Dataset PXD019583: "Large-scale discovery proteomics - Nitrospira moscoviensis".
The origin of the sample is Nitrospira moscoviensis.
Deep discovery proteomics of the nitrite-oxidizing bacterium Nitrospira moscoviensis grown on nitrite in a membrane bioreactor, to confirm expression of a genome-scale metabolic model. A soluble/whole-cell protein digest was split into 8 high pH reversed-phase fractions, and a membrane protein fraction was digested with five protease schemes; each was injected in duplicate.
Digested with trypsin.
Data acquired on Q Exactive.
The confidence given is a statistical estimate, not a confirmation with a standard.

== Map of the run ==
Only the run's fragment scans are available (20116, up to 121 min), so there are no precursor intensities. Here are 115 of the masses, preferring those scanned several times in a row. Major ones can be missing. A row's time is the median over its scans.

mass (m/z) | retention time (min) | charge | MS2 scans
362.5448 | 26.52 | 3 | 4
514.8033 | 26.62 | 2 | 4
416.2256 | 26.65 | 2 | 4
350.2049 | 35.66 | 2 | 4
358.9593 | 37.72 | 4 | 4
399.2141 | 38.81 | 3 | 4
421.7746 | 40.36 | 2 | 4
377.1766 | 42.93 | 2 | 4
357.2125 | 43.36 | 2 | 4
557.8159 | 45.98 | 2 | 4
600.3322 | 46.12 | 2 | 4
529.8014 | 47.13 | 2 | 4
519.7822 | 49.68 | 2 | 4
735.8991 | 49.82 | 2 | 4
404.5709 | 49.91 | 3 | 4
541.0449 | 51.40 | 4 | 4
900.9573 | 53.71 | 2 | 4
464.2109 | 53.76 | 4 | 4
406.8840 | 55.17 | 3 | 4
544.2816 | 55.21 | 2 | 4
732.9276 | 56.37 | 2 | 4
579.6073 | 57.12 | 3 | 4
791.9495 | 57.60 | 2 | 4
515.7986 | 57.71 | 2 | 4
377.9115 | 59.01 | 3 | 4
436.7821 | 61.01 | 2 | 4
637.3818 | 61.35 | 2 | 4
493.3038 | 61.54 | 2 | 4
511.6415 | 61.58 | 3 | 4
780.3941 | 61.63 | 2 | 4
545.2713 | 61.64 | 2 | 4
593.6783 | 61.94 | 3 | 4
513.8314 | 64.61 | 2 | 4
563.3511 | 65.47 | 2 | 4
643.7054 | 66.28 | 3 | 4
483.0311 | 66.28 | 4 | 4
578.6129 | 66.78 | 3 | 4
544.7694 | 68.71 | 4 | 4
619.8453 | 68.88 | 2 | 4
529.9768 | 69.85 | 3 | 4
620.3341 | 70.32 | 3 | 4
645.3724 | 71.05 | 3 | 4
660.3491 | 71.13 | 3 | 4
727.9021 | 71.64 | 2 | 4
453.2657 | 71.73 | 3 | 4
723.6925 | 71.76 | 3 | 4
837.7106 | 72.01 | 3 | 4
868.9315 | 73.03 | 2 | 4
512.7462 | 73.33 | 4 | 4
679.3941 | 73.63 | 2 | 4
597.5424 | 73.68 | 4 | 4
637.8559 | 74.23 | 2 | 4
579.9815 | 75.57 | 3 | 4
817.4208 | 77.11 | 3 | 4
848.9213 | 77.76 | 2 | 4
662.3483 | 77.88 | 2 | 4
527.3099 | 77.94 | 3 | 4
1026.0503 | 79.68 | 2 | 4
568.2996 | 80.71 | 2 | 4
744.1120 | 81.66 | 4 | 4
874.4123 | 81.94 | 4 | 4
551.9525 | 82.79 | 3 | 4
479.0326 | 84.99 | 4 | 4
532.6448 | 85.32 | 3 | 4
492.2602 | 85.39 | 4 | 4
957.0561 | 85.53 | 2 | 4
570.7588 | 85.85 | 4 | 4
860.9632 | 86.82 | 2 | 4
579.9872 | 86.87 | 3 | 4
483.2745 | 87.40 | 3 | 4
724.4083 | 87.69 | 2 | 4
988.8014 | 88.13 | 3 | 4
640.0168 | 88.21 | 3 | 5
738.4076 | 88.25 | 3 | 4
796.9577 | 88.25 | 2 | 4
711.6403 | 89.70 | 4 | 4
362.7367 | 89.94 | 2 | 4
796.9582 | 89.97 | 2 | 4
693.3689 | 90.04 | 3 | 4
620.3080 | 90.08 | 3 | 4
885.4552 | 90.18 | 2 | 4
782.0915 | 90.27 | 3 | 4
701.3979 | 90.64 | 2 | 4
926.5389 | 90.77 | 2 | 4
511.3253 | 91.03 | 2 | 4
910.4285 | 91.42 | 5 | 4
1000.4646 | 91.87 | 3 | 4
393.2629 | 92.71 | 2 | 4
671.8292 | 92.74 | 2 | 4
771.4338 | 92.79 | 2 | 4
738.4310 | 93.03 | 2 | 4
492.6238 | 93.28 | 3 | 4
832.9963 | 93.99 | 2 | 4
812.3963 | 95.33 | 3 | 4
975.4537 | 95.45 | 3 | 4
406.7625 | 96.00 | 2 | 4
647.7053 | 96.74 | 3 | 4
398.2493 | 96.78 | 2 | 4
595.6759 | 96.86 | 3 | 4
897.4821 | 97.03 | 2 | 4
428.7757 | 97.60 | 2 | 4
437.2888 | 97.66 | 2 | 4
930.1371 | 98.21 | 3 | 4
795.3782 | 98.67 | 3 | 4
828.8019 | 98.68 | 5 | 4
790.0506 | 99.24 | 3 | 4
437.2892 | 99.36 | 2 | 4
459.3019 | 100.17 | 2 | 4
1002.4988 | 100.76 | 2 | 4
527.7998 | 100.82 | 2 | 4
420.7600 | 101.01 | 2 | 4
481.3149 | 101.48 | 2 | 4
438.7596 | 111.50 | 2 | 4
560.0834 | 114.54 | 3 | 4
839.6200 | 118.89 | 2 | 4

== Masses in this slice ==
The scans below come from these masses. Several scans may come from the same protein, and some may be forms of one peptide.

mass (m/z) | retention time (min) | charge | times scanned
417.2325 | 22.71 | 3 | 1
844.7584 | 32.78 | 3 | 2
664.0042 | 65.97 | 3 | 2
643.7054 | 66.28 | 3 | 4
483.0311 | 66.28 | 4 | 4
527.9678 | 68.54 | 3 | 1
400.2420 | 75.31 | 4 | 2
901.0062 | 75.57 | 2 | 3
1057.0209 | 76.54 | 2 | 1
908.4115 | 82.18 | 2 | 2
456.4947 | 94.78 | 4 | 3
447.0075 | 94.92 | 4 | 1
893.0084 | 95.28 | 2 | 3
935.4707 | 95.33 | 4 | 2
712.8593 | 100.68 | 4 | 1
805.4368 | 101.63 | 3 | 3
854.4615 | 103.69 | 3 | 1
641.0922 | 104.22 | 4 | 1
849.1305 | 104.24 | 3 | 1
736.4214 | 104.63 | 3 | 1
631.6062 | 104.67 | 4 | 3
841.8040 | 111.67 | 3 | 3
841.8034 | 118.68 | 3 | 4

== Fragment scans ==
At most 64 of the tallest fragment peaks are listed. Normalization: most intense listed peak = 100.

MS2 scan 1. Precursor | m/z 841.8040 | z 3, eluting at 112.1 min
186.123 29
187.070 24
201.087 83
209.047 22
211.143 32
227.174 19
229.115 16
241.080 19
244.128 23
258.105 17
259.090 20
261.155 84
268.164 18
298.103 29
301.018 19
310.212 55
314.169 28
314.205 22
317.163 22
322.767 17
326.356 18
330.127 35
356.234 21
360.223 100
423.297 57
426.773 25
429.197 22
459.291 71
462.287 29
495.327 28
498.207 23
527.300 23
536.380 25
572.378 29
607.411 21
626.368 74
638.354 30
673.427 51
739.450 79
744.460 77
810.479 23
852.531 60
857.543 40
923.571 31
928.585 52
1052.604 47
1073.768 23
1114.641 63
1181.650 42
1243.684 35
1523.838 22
Match: MGKPLVIIAEEVEGEALATLVVNK
Posterior probability: 99%
Annotated peaks:
  360.223 y3
  261.155 y2
  201.087 AE internal
  739.450 b7
  744.460 y7
  626.368 b6
  459.291 y4
  1114.641 y11
  852.531 b8
  423.297 PLVI internal
  310.212 PLV internal
  928.585 y9
  673.427 y6
  1052.604 b10
  1181.650 b11
  857.543 y8
  330.127 AEE internal
  1243.684 y12
  211.143 PL internal
  923.571 b9
  186.123 GK internal
  462.287 b9²⁺
  572.378 y5
  314.169 IAE internal
  426.773 b8²⁺
  536.380 PLVII internal
  187.070 EG internal
  527.300 b5
  244.128 y2-NH3
  429.197 AEEV internal
  317.163 b3
  314.205 TLV internal
  259.090 EE internal
  241.080 EE-H2O internal
  227.174 II internal
  258.105 GEA internal

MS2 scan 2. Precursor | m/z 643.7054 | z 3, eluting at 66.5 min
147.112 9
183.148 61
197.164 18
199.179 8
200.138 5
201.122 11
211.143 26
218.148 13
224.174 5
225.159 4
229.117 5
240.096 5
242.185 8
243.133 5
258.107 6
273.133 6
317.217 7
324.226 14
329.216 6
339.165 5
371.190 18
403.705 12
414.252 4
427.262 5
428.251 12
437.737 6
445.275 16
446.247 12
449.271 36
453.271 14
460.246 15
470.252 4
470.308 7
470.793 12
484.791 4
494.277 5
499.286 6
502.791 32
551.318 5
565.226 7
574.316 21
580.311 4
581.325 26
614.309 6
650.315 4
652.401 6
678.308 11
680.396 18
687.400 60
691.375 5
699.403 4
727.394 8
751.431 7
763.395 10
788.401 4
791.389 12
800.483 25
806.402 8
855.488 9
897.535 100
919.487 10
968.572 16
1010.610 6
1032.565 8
Match: KISSM[Oxidation]KDLLPILEQVAK
Posterior probability: 99%
Annotated peaks:
  897.535 y8
  183.148 LP-CO internal
  687.400 y6
  449.271 y8²⁺
  211.143 LP internal
  581.325 PILEQ internal
  800.483 y7
  574.316 y5
  680.396 PILEQV internal
  371.190 LEQ internal
  445.275 y4
  968.572 b9-CH4SO
  460.246 b8²⁺
  324.226 LLP internal
  453.271 PILE internal
  218.148 y2
  428.251 y4-NH3
  403.705 b7²⁺
  201.122 y2-NH3
  919.487 b8
  147.112 y1
  855.488 b8-CH4SO
  242.185 b2
  1032.565 b9
  806.402 b7
  317.217 y3
  1010.610 y9
  499.286 b5-CH4SO
  329.216 b3
  258.107 EQ internal
  229.117 DL internal
  427.262 y4-H2O
  243.133 LE internal
  691.375 b6
  240.096 EQ-H2O internal
  224.174 b2-H2O
  200.138 y2-H2O
  225.159 b2-NH3

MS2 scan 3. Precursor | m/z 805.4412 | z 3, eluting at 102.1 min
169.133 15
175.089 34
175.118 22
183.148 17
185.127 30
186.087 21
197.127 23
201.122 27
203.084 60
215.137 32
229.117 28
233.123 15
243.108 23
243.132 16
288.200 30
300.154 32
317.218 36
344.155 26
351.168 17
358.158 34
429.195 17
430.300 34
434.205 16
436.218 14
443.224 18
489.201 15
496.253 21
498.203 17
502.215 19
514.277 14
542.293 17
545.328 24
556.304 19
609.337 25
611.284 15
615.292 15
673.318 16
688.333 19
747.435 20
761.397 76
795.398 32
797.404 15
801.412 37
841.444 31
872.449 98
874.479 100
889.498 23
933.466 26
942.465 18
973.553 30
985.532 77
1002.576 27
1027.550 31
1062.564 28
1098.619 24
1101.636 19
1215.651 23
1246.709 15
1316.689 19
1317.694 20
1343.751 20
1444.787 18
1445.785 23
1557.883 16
Match: KAMLEDIAILTGGQVISEDLGIK
Posterior probability: 99%
Annotated peaks:
  874.479 y8
  872.449 b8
  985.532 b9
  761.397 y7
  801.412 b7
  317.218 y3
  430.300 y4
  358.158 LED internal
  300.154 DIA internal
  973.553 y9
  344.155 TGGQ internal
  545.328 y5
  1098.619 b10
  243.108 GGQ internal
  1215.651 y12
  1317.694 y13 M+1
  1316.689 y13
  688.333 b6
  429.195 EDIA internal
  489.201 MLED internal

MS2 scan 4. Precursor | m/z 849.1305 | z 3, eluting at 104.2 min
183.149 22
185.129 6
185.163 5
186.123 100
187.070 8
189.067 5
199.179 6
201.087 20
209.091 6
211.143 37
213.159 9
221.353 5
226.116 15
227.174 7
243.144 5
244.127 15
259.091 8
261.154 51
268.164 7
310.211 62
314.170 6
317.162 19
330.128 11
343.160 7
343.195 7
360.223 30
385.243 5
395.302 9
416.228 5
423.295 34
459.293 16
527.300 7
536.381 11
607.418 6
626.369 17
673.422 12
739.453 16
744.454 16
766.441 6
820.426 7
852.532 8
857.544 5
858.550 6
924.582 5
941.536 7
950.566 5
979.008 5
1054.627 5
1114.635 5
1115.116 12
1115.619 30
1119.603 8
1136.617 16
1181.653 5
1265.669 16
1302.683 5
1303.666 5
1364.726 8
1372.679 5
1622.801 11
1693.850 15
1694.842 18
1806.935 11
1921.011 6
Against scan 1, the neutral mass is about 21.98 Da heavier. The peaks in common include that scan's b8, b11, y2, y3, y4, y6, y7 and y8. Shifted by that mass: that scan's y11 to 1136.617, y12 to 1265.669.
Match: MGKPLVIIAEEVEGEALATLVVNK with a sodium ion in place of a proton (+21.982 Da); the site is not settled
Posterior probability: 90%
Annotated peaks:
  310.211 PLV internal
  261.154 y2
  423.295 PLVI internal
  360.223 y3
  1115.619 y21²⁺ M+1
  317.162 b3
  1694.842 y16 M+1
  626.369 b6
  744.454 y7
  739.453 b7
  459.293 y4
  1265.669 y12
  1136.617 y11
  1693.850 y16
  244.127 y2-NH3
  1115.116 y21²⁺
  673.422 y6
  330.128 AEE internal
  1806.935 y17
  1622.801 y15
  536.381 PLVII internal
  852.532 b8
  1364.726 y13
  1119.603 y11-NH3
  343.195 y3-NH3
  527.300 b5
  607.418 PLVIIA internal
  314.170 IAE internal
  243.144 y2-H2O
  1181.653 b11
  979.008 b19-NH3²⁺
  857.544 y8
  385.243 ATLV internal
  189.067 b2

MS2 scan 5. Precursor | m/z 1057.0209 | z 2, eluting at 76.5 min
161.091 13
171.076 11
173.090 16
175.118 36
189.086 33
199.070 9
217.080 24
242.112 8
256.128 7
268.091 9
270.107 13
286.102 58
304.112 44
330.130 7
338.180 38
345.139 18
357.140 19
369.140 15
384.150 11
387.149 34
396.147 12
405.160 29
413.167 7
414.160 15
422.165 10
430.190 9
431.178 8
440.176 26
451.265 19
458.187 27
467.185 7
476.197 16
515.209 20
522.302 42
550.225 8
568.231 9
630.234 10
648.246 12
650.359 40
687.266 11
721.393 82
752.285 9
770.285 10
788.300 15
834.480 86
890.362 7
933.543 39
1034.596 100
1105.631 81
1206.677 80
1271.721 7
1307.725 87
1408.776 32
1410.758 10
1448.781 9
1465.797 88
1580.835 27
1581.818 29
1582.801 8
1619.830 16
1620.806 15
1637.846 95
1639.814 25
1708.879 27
Match: TSDTAGDGTTTATVLAQAIYR
Posterior probability: 99%
Annotated peaks:
  1034.596 y9
  1637.846 y16
  1465.797 y14
  1307.725 y12
  834.480 y7
  721.393 y6
  1105.631 y10
  1206.677 y11
  286.102 b3-H2O
  304.112 b3
  522.302 y4
  650.359 y5
  933.543 y8
  338.180 y2
  175.118 y1
  387.149 b4-H2O
  189.086 b2
  1408.776 y13
  405.160 b4
  458.187 b5-H2O
  1708.879 y17
  1580.835 y15
  217.080 DT internal
  515.209 b6-H2O
  451.265 y3
  345.139 DTAG internal
  173.090 TA internal
  1619.830 y16-H2O
  476.197 b5
  788.300 b9-H2O
  1620.806 y16-NH3
  161.091 a2
  648.246 b7
  171.076 b2-H2O
  630.234 b7-H2O
  1448.781 y14-NH3
  199.070 DT-H2O internal

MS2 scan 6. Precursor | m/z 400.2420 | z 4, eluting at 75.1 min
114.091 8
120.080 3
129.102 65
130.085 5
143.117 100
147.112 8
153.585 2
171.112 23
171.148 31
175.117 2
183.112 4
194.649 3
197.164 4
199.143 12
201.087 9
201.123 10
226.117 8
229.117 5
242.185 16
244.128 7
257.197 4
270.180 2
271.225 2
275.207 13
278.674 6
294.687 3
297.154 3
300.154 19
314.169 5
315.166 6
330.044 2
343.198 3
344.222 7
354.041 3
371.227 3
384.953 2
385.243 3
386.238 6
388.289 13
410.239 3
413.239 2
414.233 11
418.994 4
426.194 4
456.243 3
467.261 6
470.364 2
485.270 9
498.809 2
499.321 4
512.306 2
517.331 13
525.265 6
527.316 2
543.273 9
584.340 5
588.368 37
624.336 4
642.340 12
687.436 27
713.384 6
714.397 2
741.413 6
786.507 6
Match: GIDKAVEVVVAELKK
Posterior probability: 99%
Annotated peaks:
  143.117 a2
  129.102 y1-H2O
  588.368 y5
  171.148 VV-CO internal
  687.436 y6
  171.112 b2
  300.154 AVE internal
  242.185 LK internal
  275.207 y2
  388.289 y3
  517.331 y4
  199.143 VV internal
  414.233 b4
  201.123 ID-CO internal
  201.087 AE internal
  485.270 b5
  147.112 y1
  244.128 DK internal
  344.222 y6²⁺
  786.507 y7
  467.261 b5-H2O
  386.238 a4
  713.384 b7
  315.166 DKA internal
  314.169 AEL internal
  229.117 ID internal
  584.340 b6
  130.085 y1-NH3
  499.321 y4-H2O
  257.197 y2-H2O
  294.687 y5²⁺
  371.227 ELK internal
  194.649 y3²⁺
  385.243 y7-NH3²⁺
  413.239 VAEL internal
  498.809 y9-H2O²⁺
  270.180 VVA internal

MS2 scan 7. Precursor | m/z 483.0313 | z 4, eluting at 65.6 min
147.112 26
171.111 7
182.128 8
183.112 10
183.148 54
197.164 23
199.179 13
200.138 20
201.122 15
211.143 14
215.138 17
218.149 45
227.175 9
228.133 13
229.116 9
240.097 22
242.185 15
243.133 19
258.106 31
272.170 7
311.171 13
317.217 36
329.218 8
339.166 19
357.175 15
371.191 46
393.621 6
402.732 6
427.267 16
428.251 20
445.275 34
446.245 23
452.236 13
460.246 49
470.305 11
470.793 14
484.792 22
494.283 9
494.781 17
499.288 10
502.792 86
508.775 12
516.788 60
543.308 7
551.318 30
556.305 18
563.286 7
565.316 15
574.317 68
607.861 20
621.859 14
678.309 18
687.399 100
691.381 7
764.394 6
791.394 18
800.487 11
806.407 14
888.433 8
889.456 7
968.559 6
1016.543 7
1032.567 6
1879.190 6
Same neutral mass as scan 2, at another charge. The peaks in common include scan 2's b9, y1, y2, y3, y4, y5, y6 and y7.
Match: KISSM[Oxidation]KDLLPILEQVAK
Posterior probability: 99%
Annotated peaks:
  687.399 y6
  574.317 y5
  516.788 b9²⁺
  183.148 LP-CO internal
  460.246 b8²⁺
  371.191 LEQ internal
  218.149 y2
  317.217 y3
  445.275 y4
  258.106 EQ internal
  147.112 y1
  240.097 EQ-H2O internal
  428.251 y4-NH3
  200.138 y2-H2O
  243.133 LE internal
  339.166 EQV-H2O internal
  556.305 y5-H2O
  215.138 LE-CO internal
  427.267 y4-H2O
  357.175 EQV internal
  242.185 b2
  565.316 b10²⁺
  201.122 y2-NH3
  211.143 LP internal
  806.407 b7
  621.859 b11²⁺
  199.179 LL-CO internal
  228.133 QV internal
  800.487 y7
  499.288 b5-CH4SO
  227.175 LL internal
  229.116 DL internal
  329.218 b3
  563.286 b5
  691.381 b6
  171.111 VA internal
  1032.567 b9

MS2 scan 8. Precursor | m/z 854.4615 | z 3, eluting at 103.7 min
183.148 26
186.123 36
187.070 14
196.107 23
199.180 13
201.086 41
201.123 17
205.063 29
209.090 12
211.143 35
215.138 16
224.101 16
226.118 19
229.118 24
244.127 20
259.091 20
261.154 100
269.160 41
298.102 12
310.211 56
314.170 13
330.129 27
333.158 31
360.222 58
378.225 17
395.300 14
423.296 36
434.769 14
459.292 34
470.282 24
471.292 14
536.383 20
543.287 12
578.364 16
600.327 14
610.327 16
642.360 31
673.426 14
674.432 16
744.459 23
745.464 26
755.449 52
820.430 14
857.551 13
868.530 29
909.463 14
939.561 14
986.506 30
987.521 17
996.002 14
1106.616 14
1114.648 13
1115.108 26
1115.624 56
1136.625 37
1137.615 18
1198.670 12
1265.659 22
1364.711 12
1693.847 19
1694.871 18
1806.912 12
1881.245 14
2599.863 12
Relative to scan 4, this peptide measures about 15.99 Da heavier. Shared peaks include scan 4's y3, y4, y6, y7, y8, y16, y17 and y21²⁺. Shifted by that mass: scan 4's b2 to 205.063, b3 to 333.158, b5 to 543.287, b6 to 642.360, b7 to 755.449.
Match: M[Oxidation]GKPLVIIAEEVEGEALATLVVNK with a sodium ion in place of a proton (+21.982 Da); the site is not settled
Posterior probability: 90%
Annotated peaks:
  261.154 y2
  360.222 y3
  310.211 PLV internal
  755.449 b7
  201.086 EA internal
  269.160 b3-CH4SO
  186.123 GK internal
  423.296 PLVI internal
  211.143 PL internal
  459.292 y4
  333.158 b3
  642.360 b6
  986.506 b19-H2O²⁺
  205.063 b2
  868.530 b8
  1115.108 y21²⁺
  183.148 PL-CO internal
  229.118 EV internal
  470.282 b9²⁺
  744.459 y7
  244.127 y2-NH3
  1693.847 y16
  378.225 b7²⁺
  201.123 EV-CO internal
  215.138 TL internal
  610.327 b11²⁺
  578.364 b6-CH4SO
  434.769 b8²⁺
  187.070 EG internal
  909.463 b17²⁺
  1106.616 y21-NH3²⁺
  939.561 b9
  673.426 y6
  1114.648 y11
  857.551 y8
  314.170 EAL internal
  1198.670 y23-H2O²⁺
  1806.912 y17
  543.287 b5

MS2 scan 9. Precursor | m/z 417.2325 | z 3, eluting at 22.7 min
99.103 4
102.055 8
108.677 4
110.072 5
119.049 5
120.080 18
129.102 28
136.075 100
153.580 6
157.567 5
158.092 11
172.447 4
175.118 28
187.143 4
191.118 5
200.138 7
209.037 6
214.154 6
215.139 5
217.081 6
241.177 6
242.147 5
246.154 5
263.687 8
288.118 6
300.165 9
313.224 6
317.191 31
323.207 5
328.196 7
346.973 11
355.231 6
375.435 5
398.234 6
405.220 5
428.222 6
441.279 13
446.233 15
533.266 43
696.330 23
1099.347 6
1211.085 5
Match: AKQLLYSEAAR
Posterior probability: 99%
Annotated peaks:
  136.075 imm(Y)
  533.266 y5
  317.191 y3
  175.118 y1
  696.330 y6
  446.233 y4
  441.279 b4
  158.092 y1-NH3
  300.165 y3-NH3
  102.055 imm(E)
  328.196 b3
  200.138 b2
  288.118 SEA internal
  428.222 y4-H2O
  355.231 QLL internal
  214.154 QL-CO internal
  217.081 SE internal
  246.154 y2
  242.147 QL internal

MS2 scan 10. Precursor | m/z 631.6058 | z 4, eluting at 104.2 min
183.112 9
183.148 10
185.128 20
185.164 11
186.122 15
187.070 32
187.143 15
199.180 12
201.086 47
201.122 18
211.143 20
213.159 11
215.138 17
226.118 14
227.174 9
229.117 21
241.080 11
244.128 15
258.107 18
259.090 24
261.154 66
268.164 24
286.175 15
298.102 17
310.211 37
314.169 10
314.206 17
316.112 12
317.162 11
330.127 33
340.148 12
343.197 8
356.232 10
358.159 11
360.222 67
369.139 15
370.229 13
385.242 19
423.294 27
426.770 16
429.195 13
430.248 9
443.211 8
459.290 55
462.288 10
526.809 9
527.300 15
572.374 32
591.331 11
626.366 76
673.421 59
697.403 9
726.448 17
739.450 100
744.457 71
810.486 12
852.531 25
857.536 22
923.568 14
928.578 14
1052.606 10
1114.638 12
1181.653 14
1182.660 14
Same neutral mass as scan 1, in a different charge state, but 8 min earlier. The peaks in common include scan 1's y3, y4, y5, y6, y7, y8, y9 and y11.
Match: MGKPLVIIAEEVEGEALATLVVNK
Posterior probability: 99%
Annotated peaks:
  739.450 b7
  626.366 b6
  744.457 y7
  360.222 y3
  261.154 y2
  673.421 y6
  459.290 y4
  201.086 AE internal
  310.211 PLV internal
  330.127 AEE internal
  572.374 y5
  187.070 EG internal
  423.294 PLVI internal
  852.531 b8
  268.164 LAT-H2O internal
  259.090 EE internal
  857.536 y8
  229.117 EV internal
  185.128 IA internal
  211.143 PL internal
  385.242 ATLV internal
  258.107 GEA internal
  201.122 EV-CO internal
  314.206 TLV internal
  726.448 y7-H2O
  298.102 EGE-H2O internal
  215.138 TL internal
  426.770 b8²⁺
  244.128 y2-NH3
  286.175 LAT internal
  186.122 GK internal
  187.143 TL-CO internal
  527.300 b5
  923.568 b9
  928.578 y9
  1182.660 b11 M+1
  1181.653 b11
  429.195 AEEV internal
  370.229 b7²⁺
  316.112 EGE internal
  199.180 II-CO internal
  340.148 EEV-H2O internal
  1114.638 y11
  591.331 b11²⁺
  241.080 EE-H2O internal
  317.162 b3
  213.159 LV internal
  358.159 EEV internal
  185.164 LV-CO internal
  462.288 b9²⁺
  183.148 PL-CO internal
  1052.606 b10
  314.169 IAE internal
  227.174 II internal
  526.809 b10²⁺
  343.197 y3-NH3
  443.211 IAEE internal

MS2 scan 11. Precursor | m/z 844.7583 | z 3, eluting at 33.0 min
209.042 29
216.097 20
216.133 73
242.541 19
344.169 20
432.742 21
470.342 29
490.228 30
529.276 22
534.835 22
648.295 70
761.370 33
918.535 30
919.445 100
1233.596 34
Match: LSKPC[Carbamidomethyl]QNKTEISQVGTISANNDK
Posterior probability: 90%
Annotated peaks:
  919.445 y9
  216.133 SK internal
  648.295 y6
  1233.596 y12
  761.370 y7
  490.228 y4
  529.276 b9²⁺
  216.097 SQ internal

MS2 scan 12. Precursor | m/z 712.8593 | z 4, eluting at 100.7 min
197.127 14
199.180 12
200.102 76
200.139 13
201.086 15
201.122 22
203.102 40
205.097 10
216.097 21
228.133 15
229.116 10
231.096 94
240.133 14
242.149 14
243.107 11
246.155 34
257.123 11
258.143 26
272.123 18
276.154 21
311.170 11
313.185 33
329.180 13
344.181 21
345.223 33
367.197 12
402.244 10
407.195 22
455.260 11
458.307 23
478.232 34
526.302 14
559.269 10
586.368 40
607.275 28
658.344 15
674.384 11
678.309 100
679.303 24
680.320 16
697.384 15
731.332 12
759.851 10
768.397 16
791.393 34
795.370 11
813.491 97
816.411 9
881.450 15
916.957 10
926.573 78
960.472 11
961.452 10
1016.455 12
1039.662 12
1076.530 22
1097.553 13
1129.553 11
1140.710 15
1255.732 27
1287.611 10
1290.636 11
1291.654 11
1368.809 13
Match: TEISQVGTISANNDKTIGDLIAEAMEK
Posterior probability: 99%
Annotated peaks:
  678.309 y6
  231.096 b2
  203.102 a2
  478.232 y4
  791.393 y7
  607.275 y5
  258.143 y2-H2O
  407.195 y3
  1076.530 y10
  344.181 b3
  276.154 y2
  272.123 AEA internal
  658.344 b6
  881.450 y16²⁺
  329.180 ISQ internal
  311.170 ISQ-H2O internal
  1290.636 y12
  960.472 y18²⁺
  559.269 b5
  916.957 y17²⁺
  816.411 b8
Looks chimeric with: AQLAAAGNALDTLLVQQIVAR/3 at m/z 712.74, with b2 200.102, y2 246.155, b3 313.185, y3 345.223, b5 455.260, y4 458.307, y5 586.368, b9 768.397, y7 813.491, y8 926.573, y9 1039.662, b12 1097.553, y10 1140.710, y11 1255.732, y12 1368.809

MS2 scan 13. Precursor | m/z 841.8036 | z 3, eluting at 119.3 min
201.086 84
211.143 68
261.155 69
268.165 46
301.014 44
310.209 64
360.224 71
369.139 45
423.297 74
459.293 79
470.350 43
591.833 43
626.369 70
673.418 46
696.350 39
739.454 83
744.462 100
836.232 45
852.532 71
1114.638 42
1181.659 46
Same precursor as scan 1, but 7 min later. Recurring here: that scan's b8, b11, y2, y3, y4, y6, y7 and y11.
Match: MGKPLVIIAEEVEGEALATLVVNK
Posterior probability: 90%
Annotated peaks:
  744.462 y7
  201.086 AE internal
  739.454 b7
  459.293 y4
  423.297 PLVI internal
  360.224 y3
  852.532 b8
  626.369 b6
  261.155 y2
  211.143 PL internal
  1181.659 b11
  673.418 y6
  1114.638 y11

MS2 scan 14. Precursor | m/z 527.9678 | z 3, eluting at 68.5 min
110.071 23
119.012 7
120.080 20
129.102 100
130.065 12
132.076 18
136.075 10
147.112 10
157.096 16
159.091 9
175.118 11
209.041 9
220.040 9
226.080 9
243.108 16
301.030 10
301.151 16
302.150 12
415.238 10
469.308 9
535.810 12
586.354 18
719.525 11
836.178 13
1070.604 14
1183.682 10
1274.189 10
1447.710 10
Match: GVNQLADAVKATLGPK
Posterior probability: 90%
Annotated peaks:
  129.102 a2
  586.354 y6
  243.108 NQ internal
  157.096 b2
  1070.604 y11
  535.810 y11²⁺
  1183.682 y12
  147.112 y1

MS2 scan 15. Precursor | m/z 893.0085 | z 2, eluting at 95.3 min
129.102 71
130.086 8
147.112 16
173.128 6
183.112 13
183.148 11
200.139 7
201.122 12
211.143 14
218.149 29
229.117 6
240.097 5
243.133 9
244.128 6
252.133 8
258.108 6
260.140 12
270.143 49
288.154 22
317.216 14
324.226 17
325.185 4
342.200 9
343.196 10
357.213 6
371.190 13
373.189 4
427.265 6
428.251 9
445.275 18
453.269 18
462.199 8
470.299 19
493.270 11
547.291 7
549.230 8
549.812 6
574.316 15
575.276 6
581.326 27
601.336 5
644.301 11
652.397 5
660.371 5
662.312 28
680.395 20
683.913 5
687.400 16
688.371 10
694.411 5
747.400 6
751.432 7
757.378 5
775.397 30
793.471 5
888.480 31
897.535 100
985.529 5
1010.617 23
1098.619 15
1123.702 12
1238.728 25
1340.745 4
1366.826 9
Compared with scan 2, the neutral mass is about 144.09 Da lighter. The peaks in common include scan 2's y1, y2, y3, y4, y5, y6, y8 and y9. Moved by the same mass: scan 2's b6 to 547.291 (b5 here), b7 to 662.312 (b6 here), b8 to 775.397 (b7 here), b9 to 888.480 (b8 here).
Match: ISSMKDLLPILEQVAK
Posterior probability: 99%
Annotated peaks:
  897.535 y8
  129.102 y1-H2O
  270.143 b3-H2O
  888.480 b8
  775.397 b7
  218.149 y2
  662.312 b6
  581.326 PILEQ internal
  1238.728 y11
  1010.617 y9
  288.154 b3
  680.395 PILEQV internal
  445.275 y4
  453.269 PILE internal
  324.226 LLP internal
  147.112 y1
  687.400 y6
  574.316 y5
  1098.619 b10
  317.216 y3
  211.143 LP internal
  371.190 LEQ internal
  183.112 b2-H2O
  1123.702 y10
  201.122 b2
  260.140 MK internal
  644.301 b6-H2O
  183.148 LP-CO internal
  493.270 b9²⁺
  428.251 y4-NH3
  243.133 LE internal
  1366.826 y12
  342.200 DLL internal
  130.086 y1-NH3
  462.199 SMKD internal
  200.139 y2-H2O
  547.291 b5
  747.400 a7
  244.128 KD internal
  173.128 a2
  258.108 EQ internal
  357.213 KDL internal
  427.265 y4-H2O
  229.117 DL internal
  549.812 b10²⁺
  240.097 EQ-H2O internal
  683.913 y12²⁺
  985.529 b9
  1340.745 b12

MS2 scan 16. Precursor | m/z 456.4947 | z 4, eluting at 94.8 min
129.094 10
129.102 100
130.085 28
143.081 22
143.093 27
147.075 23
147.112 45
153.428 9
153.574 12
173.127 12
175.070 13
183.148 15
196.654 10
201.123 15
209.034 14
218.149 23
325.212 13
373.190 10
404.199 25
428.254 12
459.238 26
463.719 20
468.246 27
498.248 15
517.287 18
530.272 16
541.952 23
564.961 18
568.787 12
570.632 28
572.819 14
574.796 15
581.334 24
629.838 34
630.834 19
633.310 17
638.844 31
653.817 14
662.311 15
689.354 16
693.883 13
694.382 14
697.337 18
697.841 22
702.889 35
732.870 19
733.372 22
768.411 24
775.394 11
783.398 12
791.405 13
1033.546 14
Relative to scan 15, the neutral mass is about 37.95 Da heavier. Recurring here: scan 15's b2, b6, b7, y1 and y2. Shifted by that mass, divided by the ion's charge: scan 15's y12²⁺ to 702.889.
Match: ISSMKDLLPILEQVAK with a calcium ion in place of two protons (+37.947 Da); the site is not settled
Posterior probability: 90%
Annotated peaks:
  129.102 y1-H2O
  147.112 y1
  702.889 y12²⁺
  629.838 y11-H2O²⁺
  638.844 y11²⁺
  130.085 y1-NH3
  570.632 y15³⁺
  468.246 y8²⁺
  459.238 y8-H2O²⁺
  581.334 y10²⁺
  768.411 y13²⁺
  147.075 SS-CO internal
  218.149 y2
  662.311 b6
  201.123 b2
  572.819 y10-NH3²⁺
  694.382 y12-NH3²⁺
  175.070 SS internal
  693.883 y12-H2O²⁺
  173.127 a2
  428.254 y4-NH3
  775.394 b7

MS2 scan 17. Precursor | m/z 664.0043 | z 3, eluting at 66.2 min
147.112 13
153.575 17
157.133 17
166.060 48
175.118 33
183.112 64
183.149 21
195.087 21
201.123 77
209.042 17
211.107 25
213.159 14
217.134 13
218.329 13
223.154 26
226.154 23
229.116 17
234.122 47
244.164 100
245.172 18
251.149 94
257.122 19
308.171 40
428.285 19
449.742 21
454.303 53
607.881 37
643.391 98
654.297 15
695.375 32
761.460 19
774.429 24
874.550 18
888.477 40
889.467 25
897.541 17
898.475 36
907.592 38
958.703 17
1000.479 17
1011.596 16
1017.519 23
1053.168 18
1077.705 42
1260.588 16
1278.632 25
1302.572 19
Match: EVELKNPYENMGAQLVR
Posterior probability: 90%
Annotated peaks:
  643.391 y6
  201.123 a2
  888.477 y8
  175.118 y1
  695.375 b6-H2O
  211.107 b2-H2O
  774.429 y7
  1017.519 y9
  257.122 GAQ internal
  229.116 b2
  1000.479 y9-NH3
  1260.588 y11-NH3
Looks chimeric with: IHGILVQLPLPK/2 at m/z 664.42, with y1 147.112, y2 244.164, b2 251.149, b3 308.171, y4 454.303, b8 874.550, y10 1077.705

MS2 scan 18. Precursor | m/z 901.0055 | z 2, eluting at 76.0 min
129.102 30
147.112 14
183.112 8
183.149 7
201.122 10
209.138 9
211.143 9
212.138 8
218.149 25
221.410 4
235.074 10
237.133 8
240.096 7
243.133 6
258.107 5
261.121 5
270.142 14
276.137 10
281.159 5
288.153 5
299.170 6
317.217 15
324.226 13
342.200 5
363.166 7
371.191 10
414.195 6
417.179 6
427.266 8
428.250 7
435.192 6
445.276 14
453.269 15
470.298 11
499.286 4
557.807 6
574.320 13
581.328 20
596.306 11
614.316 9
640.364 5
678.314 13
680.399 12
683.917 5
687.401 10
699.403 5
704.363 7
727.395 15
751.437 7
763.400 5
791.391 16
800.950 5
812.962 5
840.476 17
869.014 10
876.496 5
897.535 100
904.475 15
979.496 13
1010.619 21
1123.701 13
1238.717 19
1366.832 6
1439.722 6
Against scan 15, this peptide measures about 15.99 Da heavier. Shared peaks include that scan's y5, y6, y8, y9, y10, y11, y12 and y12²⁺. Shifted by that mass, divided by the ion's charge: that scan's b6 to 678.314, b7 to 791.391, b8 to 904.475, b10²⁺ to 557.807.
Match: ISSM[Oxidation]KDLLPILEQVAK
Posterior probability: 99%
Annotated peaks:
  897.535 y8
  129.102 y1-H2O
  218.149 y2
  1010.619 y9
  581.328 PILEQ internal
  1238.717 y11
  840.476 b8-CH4SO
  791.391 b7
  317.217 y3
  727.395 b7-CH4SO
  904.475 b8
  453.269 PILE internal
  147.112 y1
  270.142 b3-H2O
  445.276 y4
  574.320 y5
  1123.701 y10
  324.226 LLP internal
  678.314 b6
  680.399 PILEQV internal
  470.298 KDLL internal
  371.191 b4-CH4SO
  201.122 b2
  276.137 M[Oxidation]K internal
  687.401 y6
  235.074 SM[Oxidation] internal
  614.316 b6-CH4SO
  211.143 LP internal
  427.266 y4-H2O
  183.112 b2-H2O
  240.096 EQ-H2O internal
  428.250 y4-NH3
  363.166 SM[Oxidation]K internal
  183.149 LP-CO internal
  299.170 QVA internal
  417.179 b4-H2O
  1366.832 y12
  243.133 LE internal
  557.807 b10²⁺
  435.192 b4
  683.917 y12²⁺
  342.200 DLL internal
  800.950 y14²⁺
  258.107 EQ internal
  288.153 b3
  763.400 a7
  499.286 b5-CH4SO

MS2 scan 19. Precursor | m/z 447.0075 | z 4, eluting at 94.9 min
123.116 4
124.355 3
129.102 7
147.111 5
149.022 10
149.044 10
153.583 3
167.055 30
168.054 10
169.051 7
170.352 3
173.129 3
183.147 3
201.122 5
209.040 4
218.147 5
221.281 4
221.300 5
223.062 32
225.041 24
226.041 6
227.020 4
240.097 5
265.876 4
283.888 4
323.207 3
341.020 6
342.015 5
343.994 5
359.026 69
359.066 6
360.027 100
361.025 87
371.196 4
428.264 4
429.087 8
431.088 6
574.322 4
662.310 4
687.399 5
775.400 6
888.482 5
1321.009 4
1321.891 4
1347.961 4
Same neutral mass as scan 15, at another charge and at about the same time. Recurring here: that scan's b2, b6, b7, b8, y1, y2, y5 and y6.
Match: ISSMKDLLPILEQVAK
Posterior probability: 90%
Annotated peaks:
  129.102 y1-H2O
  775.400 b7
  888.482 b8
  687.399 y6
  147.111 y1
  218.147 y2
  201.122 b2
  574.322 y5
  662.310 b6
  173.129 a2

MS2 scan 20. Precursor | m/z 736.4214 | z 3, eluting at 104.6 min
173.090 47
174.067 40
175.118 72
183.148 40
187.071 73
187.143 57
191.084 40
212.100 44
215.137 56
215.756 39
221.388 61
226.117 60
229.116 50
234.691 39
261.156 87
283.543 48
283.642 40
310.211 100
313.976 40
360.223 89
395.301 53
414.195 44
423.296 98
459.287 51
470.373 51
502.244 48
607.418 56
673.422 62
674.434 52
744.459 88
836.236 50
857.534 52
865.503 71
Compared with scan 13, this peptide measures about 316.15 Da lighter. Shared peaks include scan 13's y2, y3, y4, y6 and y7. Moved by the same mass: that scan's b7 to 423.296 (b4 here), b11 to 865.503 (b8 here).
Match: PLVIIAEEVEGEALATLVVNK
Posterior probability: 99%
Annotated peaks:
  310.211 b3
  423.296 b4
  360.223 y3
  744.459 y7
  261.156 y2
  187.071 EG internal
  865.503 b8
  673.422 y6
  187.143 TL-CO internal
  215.137 TL internal
  607.418 b6
  395.301 a4
  857.534 y8
  459.287 y4
  229.116 EV internal
  173.090 AT internal
  183.148 a2

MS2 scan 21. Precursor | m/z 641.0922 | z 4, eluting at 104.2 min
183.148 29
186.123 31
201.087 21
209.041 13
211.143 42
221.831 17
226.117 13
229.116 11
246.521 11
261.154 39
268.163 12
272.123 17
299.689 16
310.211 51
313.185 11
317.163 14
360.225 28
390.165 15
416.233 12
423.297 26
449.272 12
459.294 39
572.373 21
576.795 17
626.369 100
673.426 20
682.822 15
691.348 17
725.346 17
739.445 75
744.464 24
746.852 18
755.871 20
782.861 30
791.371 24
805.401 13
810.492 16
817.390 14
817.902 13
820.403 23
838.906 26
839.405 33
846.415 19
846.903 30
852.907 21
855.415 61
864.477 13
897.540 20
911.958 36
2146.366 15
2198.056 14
Compared with scan 10, the neutral mass is about 37.95 Da heavier. Shared peaks include scan 10's b6, b7, y2, y3, y4, y5, y6 and y7.
Match: MGKPLVIIAEEVEGEALATLVVNK with a calcium ion in place of two protons (+37.947 Da) (unlocalised)
Posterior probability: 90%
Annotated peaks:
  626.369 b6
  739.445 b7
  855.415 y16²⁺
  310.211 PLV internal
  211.143 PL internal
  261.154 y2
  459.294 y4
  911.958 y17²⁺
  186.123 GK internal
  846.903 y16-NH3²⁺
  183.148 PL-CO internal
  360.225 y3
  423.297 PLVI internal
  744.464 y7
  852.907 b16²⁺
  572.373 y5
  201.087 AE internal
  673.426 y6
  846.415 y16-H2O²⁺
  746.852 y14-NH3²⁺
  576.795 y11²⁺
  317.163 b3
  817.390 b15²⁺
  313.185 VVN internal
  229.116 EV internal

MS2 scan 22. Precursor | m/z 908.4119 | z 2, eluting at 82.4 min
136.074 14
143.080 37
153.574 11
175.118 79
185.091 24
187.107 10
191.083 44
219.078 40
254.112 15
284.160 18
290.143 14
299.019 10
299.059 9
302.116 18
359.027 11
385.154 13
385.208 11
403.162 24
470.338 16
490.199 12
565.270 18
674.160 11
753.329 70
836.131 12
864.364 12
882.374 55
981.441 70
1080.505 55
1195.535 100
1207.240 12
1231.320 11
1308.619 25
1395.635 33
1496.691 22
Match: SMTTSLDVVEGMQFDR
Posterior probability: 99%
Annotated peaks:
  1195.535 y10
  175.118 y1
  753.329 y6
  981.441 y8
  882.374 y7
  1080.505 y9
  191.083 a2
  219.078 b2
  1395.635 y12
  1308.619 y11
  403.162 b4-H2O
  1496.691 y13
  302.116 b3-H2O
  565.270 y4
  290.143 y2
  490.199 b5-H2O
  864.364 y7-H2O
  385.208 VVEG internal

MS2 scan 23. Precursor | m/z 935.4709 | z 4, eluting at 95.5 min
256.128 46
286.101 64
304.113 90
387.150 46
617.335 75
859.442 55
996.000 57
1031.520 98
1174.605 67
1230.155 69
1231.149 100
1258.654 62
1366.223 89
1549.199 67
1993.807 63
Match: TSDTAGDGTTTATVLAQAIYREGAKNITAGANPMEIK via the M+1 peak
Posterior probability: 60%
Annotated peaks:
  1031.520 y10
  304.113 b3
  617.335 y5
  1230.155 y23²⁺
  286.101 b3-H2O
  1258.654 y12
  859.442 y8
  387.150 b4-H2O

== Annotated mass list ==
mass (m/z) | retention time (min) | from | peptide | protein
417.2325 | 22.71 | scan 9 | AKQLLYSEAAR | groEL
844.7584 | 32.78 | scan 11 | LSKPC[Carbamidomethyl]QNKTEISQVGTISANNDK | groEL
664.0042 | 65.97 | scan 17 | EVELKNPYENMGAQLVR | groEL
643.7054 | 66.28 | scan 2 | KISSM[Oxidation]KDLLPILEQVAK | groEL
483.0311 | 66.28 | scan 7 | KISSM[Oxidation]KDLLPILEQVAK | groEL
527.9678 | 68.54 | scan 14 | GVNQLADAVKATLGPK | groEL
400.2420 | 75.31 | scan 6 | GIDKAVEVVVAELKK | groEL
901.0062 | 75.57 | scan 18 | ISSM[Oxidation]KDLLPILEQVAK | groEL
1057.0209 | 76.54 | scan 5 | TSDTAGDGTTTATVLAQAIYR | groEL
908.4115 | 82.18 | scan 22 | SMTTSLDVVEGMQFDR | groEL
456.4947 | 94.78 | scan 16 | ISSMKDLLPILEQVAK with a calcium ion in place of two protons (+37.947 Da); the site is not settled | groEL
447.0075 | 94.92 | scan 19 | ISSMKDLLPILEQVAK | groEL
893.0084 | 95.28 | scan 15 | ISSMKDLLPILEQVAK | groEL
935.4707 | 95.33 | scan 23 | TSDTAGDGTTTATVLAQAIYREGAKNITAGANPMEIK via the M+1 peak (uncertain) | groEL, if the peptide is right
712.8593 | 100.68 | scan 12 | TEISQVGTISANNDKTIGDLIAEAMEK | groEL
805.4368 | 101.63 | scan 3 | KAMLEDIAILTGGQVISEDLGIK | groEL
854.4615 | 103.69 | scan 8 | M[Oxidation]GKPLVIIAEEVEGEALATLVVNK and a sodium ion in place of a proton (+21.982 Da), position not fixed by the fragments | groEL
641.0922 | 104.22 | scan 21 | MGKPLVIIAEEVEGEALATLVVNK with a calcium ion in place of two protons (+37.947 Da); the site is not settled | groEL
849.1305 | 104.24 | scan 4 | MGKPLVIIAEEVEGEALATLVVNK with a sodium ion in place of a proton (+21.982 Da) (unlocalised) | groEL
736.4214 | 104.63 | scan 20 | PLVIIAEEVEGEALATLVVNK | groEL
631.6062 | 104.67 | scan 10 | MGKPLVIIAEEVEGEALATLVVNK | groEL
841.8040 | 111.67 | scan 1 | MGKPLVIIAEEVEGEALATLVVNK | groEL
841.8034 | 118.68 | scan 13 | MGKPLVIIAEEVEGEALATLVVNK | groEL

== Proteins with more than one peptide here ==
- Scans 1, 2, 3, 4, 5, 6, 7, 8, 9, 10, 11, 12, 13, 14, 15, 16, 17, 18, 19, 20, 21 and 22: 13 peptides of Chaperonin GroEL (groEL, A0A0K2G9S5). These scans cover residues 2-12, 18-33, 58-74, 80-100, 118-167, 181-196, 225-265 and 285-307 of its 545 residues. Scan 23 may belong here too.